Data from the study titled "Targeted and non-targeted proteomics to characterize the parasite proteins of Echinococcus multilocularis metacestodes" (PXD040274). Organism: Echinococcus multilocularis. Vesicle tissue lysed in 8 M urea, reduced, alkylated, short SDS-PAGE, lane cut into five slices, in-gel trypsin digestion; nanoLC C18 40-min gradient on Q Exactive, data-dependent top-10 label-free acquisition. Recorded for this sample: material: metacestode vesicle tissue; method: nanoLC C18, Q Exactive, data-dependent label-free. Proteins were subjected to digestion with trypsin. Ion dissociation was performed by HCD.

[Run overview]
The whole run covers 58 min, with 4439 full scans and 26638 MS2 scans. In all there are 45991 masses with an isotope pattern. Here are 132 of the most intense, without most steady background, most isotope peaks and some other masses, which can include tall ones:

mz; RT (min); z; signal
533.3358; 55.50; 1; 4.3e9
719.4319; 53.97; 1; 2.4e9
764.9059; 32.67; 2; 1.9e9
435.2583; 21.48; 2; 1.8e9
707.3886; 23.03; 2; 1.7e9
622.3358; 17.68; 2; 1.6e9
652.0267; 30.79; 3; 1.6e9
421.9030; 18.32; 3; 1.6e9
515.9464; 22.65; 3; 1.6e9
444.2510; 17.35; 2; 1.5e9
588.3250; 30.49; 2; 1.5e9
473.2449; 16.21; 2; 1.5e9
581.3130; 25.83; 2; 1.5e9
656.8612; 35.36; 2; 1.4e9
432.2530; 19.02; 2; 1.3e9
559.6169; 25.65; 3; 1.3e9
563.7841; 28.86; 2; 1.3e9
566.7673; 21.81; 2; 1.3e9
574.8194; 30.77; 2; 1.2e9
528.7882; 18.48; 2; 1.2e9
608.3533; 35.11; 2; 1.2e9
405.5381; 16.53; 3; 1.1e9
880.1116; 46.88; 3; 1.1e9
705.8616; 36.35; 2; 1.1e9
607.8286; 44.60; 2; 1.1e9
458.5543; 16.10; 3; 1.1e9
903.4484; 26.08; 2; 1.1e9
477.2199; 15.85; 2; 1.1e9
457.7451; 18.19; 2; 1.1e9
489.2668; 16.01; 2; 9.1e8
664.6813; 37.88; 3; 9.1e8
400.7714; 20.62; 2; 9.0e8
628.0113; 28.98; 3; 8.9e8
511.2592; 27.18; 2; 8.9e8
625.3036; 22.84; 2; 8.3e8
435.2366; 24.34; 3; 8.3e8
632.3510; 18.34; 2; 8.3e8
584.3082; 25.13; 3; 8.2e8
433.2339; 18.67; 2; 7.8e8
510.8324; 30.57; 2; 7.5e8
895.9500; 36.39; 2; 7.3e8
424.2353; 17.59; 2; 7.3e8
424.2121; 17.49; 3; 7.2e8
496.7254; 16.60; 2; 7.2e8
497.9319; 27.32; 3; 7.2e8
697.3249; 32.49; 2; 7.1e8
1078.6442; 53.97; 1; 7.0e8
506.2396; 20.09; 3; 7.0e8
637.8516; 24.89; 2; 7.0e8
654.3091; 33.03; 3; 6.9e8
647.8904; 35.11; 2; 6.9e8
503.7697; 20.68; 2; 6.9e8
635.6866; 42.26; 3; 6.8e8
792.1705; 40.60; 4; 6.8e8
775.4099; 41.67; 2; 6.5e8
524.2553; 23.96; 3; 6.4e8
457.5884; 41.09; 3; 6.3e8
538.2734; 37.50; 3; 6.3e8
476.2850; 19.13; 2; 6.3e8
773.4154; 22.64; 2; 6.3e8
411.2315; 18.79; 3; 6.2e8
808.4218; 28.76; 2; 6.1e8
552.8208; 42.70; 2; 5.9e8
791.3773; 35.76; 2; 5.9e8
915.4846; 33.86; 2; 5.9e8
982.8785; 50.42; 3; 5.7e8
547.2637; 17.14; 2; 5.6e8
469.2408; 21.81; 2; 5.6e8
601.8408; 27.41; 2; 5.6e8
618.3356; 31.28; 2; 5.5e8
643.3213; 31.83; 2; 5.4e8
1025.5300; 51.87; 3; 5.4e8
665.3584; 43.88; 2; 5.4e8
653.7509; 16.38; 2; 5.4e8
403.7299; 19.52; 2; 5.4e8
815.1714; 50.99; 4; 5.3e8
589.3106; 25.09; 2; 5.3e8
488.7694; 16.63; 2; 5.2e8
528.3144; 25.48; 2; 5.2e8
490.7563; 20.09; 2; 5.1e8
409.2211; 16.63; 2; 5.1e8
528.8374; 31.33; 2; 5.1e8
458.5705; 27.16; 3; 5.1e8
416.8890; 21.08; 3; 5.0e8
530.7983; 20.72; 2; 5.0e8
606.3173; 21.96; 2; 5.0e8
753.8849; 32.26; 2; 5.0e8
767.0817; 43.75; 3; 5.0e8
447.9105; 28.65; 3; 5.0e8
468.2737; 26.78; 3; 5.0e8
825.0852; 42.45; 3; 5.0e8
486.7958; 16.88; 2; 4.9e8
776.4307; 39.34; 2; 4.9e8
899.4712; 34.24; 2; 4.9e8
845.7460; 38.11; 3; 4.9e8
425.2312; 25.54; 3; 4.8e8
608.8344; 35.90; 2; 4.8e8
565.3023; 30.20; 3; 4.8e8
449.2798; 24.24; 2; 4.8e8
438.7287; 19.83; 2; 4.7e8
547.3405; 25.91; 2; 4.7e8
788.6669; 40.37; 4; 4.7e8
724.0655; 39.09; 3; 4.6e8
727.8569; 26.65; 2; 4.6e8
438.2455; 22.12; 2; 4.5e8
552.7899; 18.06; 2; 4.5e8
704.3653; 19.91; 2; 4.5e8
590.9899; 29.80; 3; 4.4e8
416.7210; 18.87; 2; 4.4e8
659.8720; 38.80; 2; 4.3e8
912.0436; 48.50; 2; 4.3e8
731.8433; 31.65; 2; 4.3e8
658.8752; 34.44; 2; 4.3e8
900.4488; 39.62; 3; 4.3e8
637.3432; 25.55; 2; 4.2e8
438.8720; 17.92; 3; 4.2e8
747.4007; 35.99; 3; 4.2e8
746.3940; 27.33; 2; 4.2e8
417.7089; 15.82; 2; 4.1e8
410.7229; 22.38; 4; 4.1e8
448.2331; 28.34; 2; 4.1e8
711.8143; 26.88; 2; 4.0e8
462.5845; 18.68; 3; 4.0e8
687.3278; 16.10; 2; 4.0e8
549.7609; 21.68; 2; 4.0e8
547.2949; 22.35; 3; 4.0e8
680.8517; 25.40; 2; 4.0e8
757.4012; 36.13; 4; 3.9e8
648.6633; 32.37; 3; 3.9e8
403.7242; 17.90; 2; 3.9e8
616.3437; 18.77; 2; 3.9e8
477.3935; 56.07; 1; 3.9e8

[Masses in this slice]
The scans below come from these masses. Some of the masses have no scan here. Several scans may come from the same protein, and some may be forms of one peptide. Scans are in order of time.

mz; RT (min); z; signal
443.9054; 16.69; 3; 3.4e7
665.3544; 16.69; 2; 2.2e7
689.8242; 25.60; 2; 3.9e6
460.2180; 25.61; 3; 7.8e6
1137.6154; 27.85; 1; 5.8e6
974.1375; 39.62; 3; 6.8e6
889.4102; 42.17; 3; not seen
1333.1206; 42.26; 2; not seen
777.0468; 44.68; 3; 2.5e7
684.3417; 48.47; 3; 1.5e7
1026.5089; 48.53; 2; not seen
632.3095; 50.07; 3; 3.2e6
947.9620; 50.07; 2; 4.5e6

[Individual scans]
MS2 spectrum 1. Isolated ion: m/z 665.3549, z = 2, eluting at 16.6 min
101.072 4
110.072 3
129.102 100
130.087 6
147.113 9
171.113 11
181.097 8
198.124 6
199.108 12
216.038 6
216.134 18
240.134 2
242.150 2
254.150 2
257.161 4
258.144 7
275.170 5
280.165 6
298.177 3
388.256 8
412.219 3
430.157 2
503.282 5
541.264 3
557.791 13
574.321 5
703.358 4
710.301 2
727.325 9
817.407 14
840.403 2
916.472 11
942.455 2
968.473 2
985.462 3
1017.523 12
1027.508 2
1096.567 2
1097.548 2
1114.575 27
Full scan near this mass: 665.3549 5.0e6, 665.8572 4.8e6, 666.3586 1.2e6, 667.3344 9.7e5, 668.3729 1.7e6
Best hit: SKPTVNEADLQK - 99%
Source protein: vesicle-fusing ATPase (EmuJ_000486200, A0A068XZF4)
Peak annotations: {"147.113": "y1", "275.170": "y2", "388.256": "y3", "503.282": "y4", "574.321": "y5", "703.358": "y6", "817.407": "y7", "916.472": "y8", "1017.523": "y9", "1114.575": "y10", "557.791": "y10^2+", "216.134": "b2", "942.455": "b9", "129.102": "y1-H2O", "130.087": "y1-NH3", "257.161": "y2-H2O", "258.144": "y2-NH3", "1096.567": "y10-H2O", "1097.548": "y10-NH3", "198.124": "b2-H2O", "199.108": "b2-NH3", "242.150": "int. LQ", "280.165": "int. PTV-H2O", "298.177": "int. PTV", "412.219": "int. PTVN", "430.157": "int. NEAD", "541.264": "int. PTVNE", "101.072": "immonium Q"}

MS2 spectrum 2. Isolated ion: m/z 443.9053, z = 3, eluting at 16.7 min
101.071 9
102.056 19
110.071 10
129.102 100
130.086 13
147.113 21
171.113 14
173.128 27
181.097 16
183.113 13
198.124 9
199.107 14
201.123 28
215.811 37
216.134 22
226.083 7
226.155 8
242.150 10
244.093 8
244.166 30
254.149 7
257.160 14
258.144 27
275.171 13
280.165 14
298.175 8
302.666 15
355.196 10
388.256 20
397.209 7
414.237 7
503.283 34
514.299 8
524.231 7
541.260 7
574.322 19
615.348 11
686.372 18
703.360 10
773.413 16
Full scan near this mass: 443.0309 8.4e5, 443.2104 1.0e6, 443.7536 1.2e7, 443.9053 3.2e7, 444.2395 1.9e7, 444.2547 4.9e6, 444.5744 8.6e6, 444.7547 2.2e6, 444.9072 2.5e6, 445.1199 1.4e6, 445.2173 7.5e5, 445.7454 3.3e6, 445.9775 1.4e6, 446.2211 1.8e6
The same neutral mass as scan 1, at another charge and at about the same time. The peaks in common include that scan's b2, y1, y2, y3, y4, y5 and y6.
Best hit: SKPTVNEADLQK - 99%
Source protein: vesicle-fusing ATPase (EmuJ_000486200, A0A068XZF4)
Peak annotations: {"147.113": "y1", "275.171": "y2", "388.256": "y3", "503.283": "y4", "574.322": "y5", "703.360": "y6", "216.134": "b2", "414.237": "b4", "257.160": "b5^2+", "129.102": "y1-H2O", "130.086": "y1-NH3", "258.144": "y2-NH3", "198.124": "b2-H2O", "199.107": "b2-NH3", "397.209": "b4-NH3", "280.165": "int. PTV-H2O", "298.175": "int. PTV", "541.260": "int. PTVNE", "101.071": "immonium Q", "102.056": "immonium E"}

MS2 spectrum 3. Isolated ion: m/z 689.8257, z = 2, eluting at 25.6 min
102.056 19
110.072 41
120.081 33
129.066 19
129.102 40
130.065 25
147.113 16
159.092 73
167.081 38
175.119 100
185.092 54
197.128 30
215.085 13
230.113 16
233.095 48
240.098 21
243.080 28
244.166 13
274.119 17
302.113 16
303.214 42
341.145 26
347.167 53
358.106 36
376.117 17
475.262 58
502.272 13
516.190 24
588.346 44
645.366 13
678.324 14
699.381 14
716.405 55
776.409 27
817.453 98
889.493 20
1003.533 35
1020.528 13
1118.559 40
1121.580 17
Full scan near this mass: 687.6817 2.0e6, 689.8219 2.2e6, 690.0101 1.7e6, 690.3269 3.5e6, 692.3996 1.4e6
Best hit: EMDWTQIKGDR - 99%
Source protein: vesicle-fusing ATPase (EmuJ_000486200, A0A068XZF4)
Peak annotations: {"175.119": "y1", "347.167": "y3", "475.262": "y4", "588.346": "y5", "716.405": "y6", "817.453": "y7", "1003.533": "y8", "502.272": "y8^2+", "1118.559": "y9", "376.117": "b3", "699.381": "y6-NH3", "243.080": "b2-H2O", "358.106": "b3-H2O", "102.056": "a1", "233.095": "a2", "230.113": "int. TQ", "274.119": "int. DW-CO", "302.113": "int. DW", "159.092": "immonium W"}
Likely co-fragmented peptide: EQTMLMNLDKR (2+, m/z 689.85): y2 303.214, y5 645.366, y6 776.409, y7 889.493, y8 1020.528, y9 1121.580

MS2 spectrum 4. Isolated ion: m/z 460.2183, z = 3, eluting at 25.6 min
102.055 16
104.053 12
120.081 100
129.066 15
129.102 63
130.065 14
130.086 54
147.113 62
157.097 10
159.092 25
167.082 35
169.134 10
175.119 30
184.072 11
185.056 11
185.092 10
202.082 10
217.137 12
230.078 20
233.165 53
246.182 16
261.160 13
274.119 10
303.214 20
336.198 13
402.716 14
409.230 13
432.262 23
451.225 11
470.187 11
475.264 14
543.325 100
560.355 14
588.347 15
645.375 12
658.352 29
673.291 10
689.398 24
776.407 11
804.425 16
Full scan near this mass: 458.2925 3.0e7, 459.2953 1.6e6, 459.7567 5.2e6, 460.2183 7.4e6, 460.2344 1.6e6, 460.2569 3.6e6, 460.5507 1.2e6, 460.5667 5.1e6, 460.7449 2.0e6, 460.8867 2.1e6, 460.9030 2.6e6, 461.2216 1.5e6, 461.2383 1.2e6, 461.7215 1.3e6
Same neutral mass as scan 3, at another charge and at about the same time. Shared peaks include scan 3's y1, y4 and y5.
Best hit: EMDWTQIKGDR - 90%
Source protein: vesicle-fusing ATPase (EmuJ_000486200, A0A068XZF4)
Peak annotations: {"175.119": "y1", "475.264": "y4", "588.347": "y5", "409.230": "y7^2+", "102.055": "a1", "104.053": "immonium M", "159.092": "immonium W"}

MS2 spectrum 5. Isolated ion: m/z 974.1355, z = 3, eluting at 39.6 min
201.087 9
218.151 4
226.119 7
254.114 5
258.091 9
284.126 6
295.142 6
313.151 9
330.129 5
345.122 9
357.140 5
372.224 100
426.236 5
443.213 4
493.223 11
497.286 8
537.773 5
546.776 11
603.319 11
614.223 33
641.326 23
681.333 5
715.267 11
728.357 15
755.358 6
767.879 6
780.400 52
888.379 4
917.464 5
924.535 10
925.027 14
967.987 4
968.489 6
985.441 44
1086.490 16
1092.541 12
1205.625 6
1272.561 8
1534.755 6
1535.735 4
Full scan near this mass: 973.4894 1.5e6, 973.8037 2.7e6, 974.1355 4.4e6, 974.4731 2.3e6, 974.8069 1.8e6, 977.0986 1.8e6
Best hit: VRGPSPADPSQIVDDLWTPC[Carbamidomethyl]SPGDPGAK with an M+1 precursor - 90%
Source protein: vesicle-fusing ATPase (EmuJ_000486200, A0A068XZF4)
Peak annotations: {"218.151": "y2", "372.224": "y4", "641.326": "y7", "728.357": "y8", "888.379": "y9", "985.441": "y10", "493.223": "y10^2+", "1086.490": "y11", "1272.561": "y12", "497.286": "b5", "780.400": "b8", "1092.541": "b11", "546.776": "b11^2+", "1205.625": "b12", "603.319": "b12^2+", "1534.755": "b15", "767.879": "b15^2+", "917.464": "b17^2+", "967.987": "b18^2+", "537.773": "b11-H2O^2+", "226.119": "int. PGA", "258.091": "int. PC[Carbamidomethyl]", "284.126": "int. PAD", "295.142": "int. PSQ-H2O", "313.151": "int. PSQ", "330.129": "int. VDD", "345.122": "int. PC[Carbamidomethyl]S", "357.140": "int. SPGD", "426.236": "int. PSQI", "443.213": "int. IVDD", "614.223": "int. PC[Carbamidomethyl]SPGD", "968.489": "b18^2+ isotope"}

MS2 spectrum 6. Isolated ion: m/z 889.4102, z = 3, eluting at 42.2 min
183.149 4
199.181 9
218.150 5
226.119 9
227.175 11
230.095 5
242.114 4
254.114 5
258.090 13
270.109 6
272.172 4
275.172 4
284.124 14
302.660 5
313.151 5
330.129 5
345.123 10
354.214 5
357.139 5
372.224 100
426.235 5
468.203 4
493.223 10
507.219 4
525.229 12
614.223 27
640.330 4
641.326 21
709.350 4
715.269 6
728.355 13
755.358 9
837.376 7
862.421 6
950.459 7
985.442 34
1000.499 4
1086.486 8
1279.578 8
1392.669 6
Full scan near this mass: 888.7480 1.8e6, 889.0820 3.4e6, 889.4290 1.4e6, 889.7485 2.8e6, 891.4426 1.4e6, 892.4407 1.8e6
Best hit: GPSPADPSQIVDDLWTPC[Carbamidomethyl]SPGDPGAK with an M+2 precursor - 90%
Source protein: vesicle-fusing ATPase (EmuJ_000486200, A0A068XZF4)
Peak annotations: {"218.150": "y2", "275.172": "y3", "372.224": "y4", "641.326": "y7", "728.355": "y8", "985.442": "y10", "493.223": "y10^2+", "1086.486": "y11", "242.114": "b3", "525.229": "b6", "837.376": "b9", "950.459": "b10", "1279.578": "b13", "1392.669": "b14", "354.214": "y4-H2O", "507.219": "b6-H2O", "226.119": "int. PGA", "230.095": "int. PC[Carbamidomethyl]-CO", "258.090": "int. PC[Carbamidomethyl]", "270.109": "int. PGD", "284.124": "int. PAD", "313.151": "int. PSQ", "330.129": "int. VDD", "345.123": "int. PC[Carbamidomethyl]S", "357.139": "int. SPGD", "426.235": "int. PSQI", "614.223": "int. PC[Carbamidomethyl]SPGD", "640.330": "int. PSQIVD"}

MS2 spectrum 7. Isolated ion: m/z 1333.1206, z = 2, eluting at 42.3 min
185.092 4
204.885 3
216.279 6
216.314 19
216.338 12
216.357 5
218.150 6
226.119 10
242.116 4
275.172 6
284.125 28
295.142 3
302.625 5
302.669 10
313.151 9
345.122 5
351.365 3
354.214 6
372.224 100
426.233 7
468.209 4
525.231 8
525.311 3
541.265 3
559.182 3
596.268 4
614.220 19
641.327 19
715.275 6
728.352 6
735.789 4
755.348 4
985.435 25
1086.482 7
Best hit: GPSPADPSQIVDDLWTPC[Carbamidomethyl]SPGDPGAK with an M+1 precursor - 90%
Source protein: vesicle-fusing ATPase (EmuJ_000486200, A0A068XZF4)
Peak annotations: {"218.150": "y2", "275.172": "y3", "372.224": "y4", "641.327": "y7", "728.352": "y8", "985.435": "y10", "1086.482": "y11", "242.116": "b3", "525.231": "b6", "354.214": "y4-H2O", "185.092": "int. PS", "226.119": "int. PGA", "284.125": "int. PAD", "295.142": "int. PSQ-H2O", "313.151": "int. PSQ", "345.122": "int. PC[Carbamidomethyl]S", "426.233": "int. PSQI", "468.209": "int. PSPAD", "596.268": "int. PADPSQ", "614.220": "int. PC[Carbamidomethyl]SPGD"}

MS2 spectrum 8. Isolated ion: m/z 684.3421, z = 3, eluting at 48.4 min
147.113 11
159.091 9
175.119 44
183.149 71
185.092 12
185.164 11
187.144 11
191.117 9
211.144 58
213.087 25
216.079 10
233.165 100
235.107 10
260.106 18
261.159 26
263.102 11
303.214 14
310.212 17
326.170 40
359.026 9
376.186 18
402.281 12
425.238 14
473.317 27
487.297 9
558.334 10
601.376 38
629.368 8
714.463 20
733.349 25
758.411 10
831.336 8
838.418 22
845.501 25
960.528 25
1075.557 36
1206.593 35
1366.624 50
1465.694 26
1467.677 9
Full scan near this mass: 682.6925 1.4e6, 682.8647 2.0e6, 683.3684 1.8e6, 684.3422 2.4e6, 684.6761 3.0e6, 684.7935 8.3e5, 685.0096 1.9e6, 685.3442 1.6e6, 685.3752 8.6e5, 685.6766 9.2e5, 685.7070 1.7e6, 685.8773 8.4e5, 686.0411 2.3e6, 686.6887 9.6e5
Best hit: LFDPIVC[Carbamidomethyl]MDDMIQAVKR - 99%
Source protein: vesicle-fusing ATPase (EmuJ_000486200, A0A068XZF4)
Peak annotations: {"175.119": "y1", "303.214": "y2", "402.281": "y3", "473.317": "y4", "601.376": "y5", "714.463": "y6", "845.501": "y7", "960.528": "y8", "1075.557": "y9", "1206.593": "y10", "1366.624": "y11", "1465.694": "y12", "733.349": "y12^2+", "838.418": "y14^2+", "261.159": "b2", "376.186": "b3", "233.165": "a2", "183.149": "int. PI-CO", "185.092": "int. DP-CO", "211.144": "int. PI", "213.087": "int. DP", "235.107": "int. FD-CO", "260.106": "int. VC[Carbamidomethyl]", "263.102": "int. FD", "310.212": "int. PIV", "326.170": "int. DPI", "425.238": "int. DPIV"}

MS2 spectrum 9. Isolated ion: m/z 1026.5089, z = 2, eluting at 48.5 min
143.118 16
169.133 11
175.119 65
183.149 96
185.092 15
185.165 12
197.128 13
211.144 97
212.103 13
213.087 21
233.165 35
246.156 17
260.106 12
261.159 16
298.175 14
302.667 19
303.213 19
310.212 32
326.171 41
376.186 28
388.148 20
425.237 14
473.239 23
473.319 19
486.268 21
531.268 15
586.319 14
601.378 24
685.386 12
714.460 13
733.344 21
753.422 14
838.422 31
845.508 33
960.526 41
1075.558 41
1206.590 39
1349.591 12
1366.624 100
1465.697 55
Best hit: LFDPIVC[Carbamidomethyl]MDDMIQAVKR with an M+1 precursor - 99%
Source protein: vesicle-fusing ATPase (EmuJ_000486200, A0A068XZF4)
Peak annotations: {"175.119": "y1", "303.213": "y2", "473.319": "y4", "601.378": "y5", "714.460": "y6", "845.508": "y7", "960.526": "y8", "1075.558": "y9", "1206.590": "y10", "1366.624": "y11", "1465.697": "y12", "733.344": "y12^2+", "838.422": "y14^2+", "261.159": "b2", "376.186": "b3", "473.239": "b4", "586.319": "b5", "685.386": "b6", "1349.591": "y11-NH3", "233.165": "a2", "183.149": "int. PI-CO", "185.092": "int. DP-CO", "211.144": "int. PI", "213.087": "int. DP", "260.106": "int. VC[Carbamidomethyl]", "310.212": "int. PIV", "326.171": "int. DPI", "425.237": "int. DPIV"}

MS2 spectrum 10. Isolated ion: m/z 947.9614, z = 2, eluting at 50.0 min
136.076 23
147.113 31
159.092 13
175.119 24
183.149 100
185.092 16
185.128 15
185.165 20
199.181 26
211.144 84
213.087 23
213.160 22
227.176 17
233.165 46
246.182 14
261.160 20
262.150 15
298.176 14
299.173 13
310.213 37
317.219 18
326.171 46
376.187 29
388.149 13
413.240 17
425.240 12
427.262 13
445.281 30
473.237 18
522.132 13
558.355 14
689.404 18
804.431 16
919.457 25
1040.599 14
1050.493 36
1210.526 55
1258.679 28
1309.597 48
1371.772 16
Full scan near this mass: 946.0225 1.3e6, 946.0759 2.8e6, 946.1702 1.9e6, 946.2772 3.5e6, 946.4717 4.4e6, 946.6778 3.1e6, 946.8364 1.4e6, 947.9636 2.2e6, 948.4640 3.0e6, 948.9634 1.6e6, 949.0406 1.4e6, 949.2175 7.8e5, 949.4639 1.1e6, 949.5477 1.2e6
Relative to scan 8, the neutral mass is about 156.10 Da lighter. Shared peaks include that scan's b2 and b3. Shifted by that mass: that scan's y2 to 147.113 (y1 here), y3 to 246.182 (y2 here), y4 to 317.219 (y3 here), y5 to 445.281 (y4 here), y6 to 558.355 (y5 here).
Best hit: LFDPIVC[Carbamidomethyl]MDDMIQAVK - 99%
Source protein: vesicle-fusing ATPase (EmuJ_000486200, A0A068XZF4)
Peak annotations: {"147.113": "y1", "246.182": "y2", "317.219": "y3", "445.281": "y4", "558.355": "y5", "689.404": "y6", "804.431": "y7", "919.457": "y8", "1050.493": "y9", "1210.526": "y10", "1309.597": "y11", "261.160": "b2", "376.187": "b3", "473.237": "b4", "233.165": "a2", "299.173": "int. QAV", "310.213": "int. PIV", "326.171": "int. DPI", "425.240": "int. DPIV", "522.132": "int. C[Carbamidomethyl]MDD"}

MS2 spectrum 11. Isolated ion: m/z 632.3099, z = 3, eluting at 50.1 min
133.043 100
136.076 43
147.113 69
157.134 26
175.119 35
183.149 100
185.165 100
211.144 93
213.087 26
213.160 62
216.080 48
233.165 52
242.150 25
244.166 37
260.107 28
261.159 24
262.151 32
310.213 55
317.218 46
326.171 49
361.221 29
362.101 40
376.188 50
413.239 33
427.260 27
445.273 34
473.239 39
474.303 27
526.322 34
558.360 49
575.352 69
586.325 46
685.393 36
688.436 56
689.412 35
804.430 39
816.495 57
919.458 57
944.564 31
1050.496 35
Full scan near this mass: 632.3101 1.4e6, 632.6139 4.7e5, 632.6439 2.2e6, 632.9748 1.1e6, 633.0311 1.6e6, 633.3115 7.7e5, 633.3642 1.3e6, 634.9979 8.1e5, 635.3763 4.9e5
The same neutral mass as scan 10, in a different charge state and at about the same time. Recurring here: that scan's y1, y3, y4, y5, y6, y7, y8 and y9.
Best hit: LFDPIVC[Carbamidomethyl]MDDMIQAVK - 99%
Source protein: vesicle-fusing ATPase (EmuJ_000486200, A0A068XZF4)
Peak annotations: {"147.113": "y1", "317.218": "y3", "445.273": "y4", "558.360": "y5", "689.412": "y6", "804.430": "y7", "919.458": "y8", "1050.496": "y9", "261.159": "b2", "376.188": "b3", "473.239": "b4", "586.325": "b5", "685.393": "b6", "233.165": "a2", "310.213": "int. PIV", "326.171": "int. DPI", "362.101": "int. MDD", "133.043": "immonium C(cam)"}
Likely co-fragmented peptide: IVEALIDQAQQLTLVSR (3+, m/z 633.03): y1 175.119, b2 213.160, y2 262.151, y3 361.221, b4 413.239, y4 474.303, b5 526.322, y5 575.352, y6 688.436, y7 816.495

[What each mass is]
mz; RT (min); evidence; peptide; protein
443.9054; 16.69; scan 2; SKPTVNEADLQK; vesicle-fusing ATPase (A0A068XZF4)
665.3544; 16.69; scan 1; SKPTVNEADLQK; vesicle-fusing ATPase (A0A068XZF4)
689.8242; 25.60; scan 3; EMDWTQIKGDR; vesicle-fusing ATPase (A0A068XZF4)
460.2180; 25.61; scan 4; EMDWTQIKGDR; vesicle-fusing ATPase (A0A068XZF4)
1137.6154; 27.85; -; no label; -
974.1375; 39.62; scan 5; VRGPSPADPSQIVDDLWTPC[Carbamidomethyl]SPGDPGAK with an M+1 precursor; vesicle-fusing ATPase (A0A068XZF4)
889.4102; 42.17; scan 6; GPSPADPSQIVDDLWTPC[Carbamidomethyl]SPGDPGAK with an M+2 precursor; vesicle-fusing ATPase (A0A068XZF4)
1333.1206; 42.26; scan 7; GPSPADPSQIVDDLWTPC[Carbamidomethyl]SPGDPGAK with an M+1 precursor; vesicle-fusing ATPase (A0A068XZF4)
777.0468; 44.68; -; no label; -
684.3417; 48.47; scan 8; LFDPIVC[Carbamidomethyl]MDDMIQAVKR; vesicle-fusing ATPase (A0A068XZF4)
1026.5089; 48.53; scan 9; LFDPIVC[Carbamidomethyl]MDDMIQAVKR with an M+1 precursor; vesicle-fusing ATPase (A0A068XZF4)
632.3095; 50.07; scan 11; LFDPIVC[Carbamidomethyl]MDDMIQAVK; vesicle-fusing ATPase (A0A068XZF4)
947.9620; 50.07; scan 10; LFDPIVC[Carbamidomethyl]MDDMIQAVK; vesicle-fusing ATPase (A0A068XZF4)

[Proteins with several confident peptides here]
- Scans 1, 2, 3, 4, 5, 6, 7, 8, 9, 10 and 11: 6 peptides of vesicle-fusing ATPase (EmuJ_000486200, A0A068XZF4). These scans cover residues 358-425 of its 437 residues.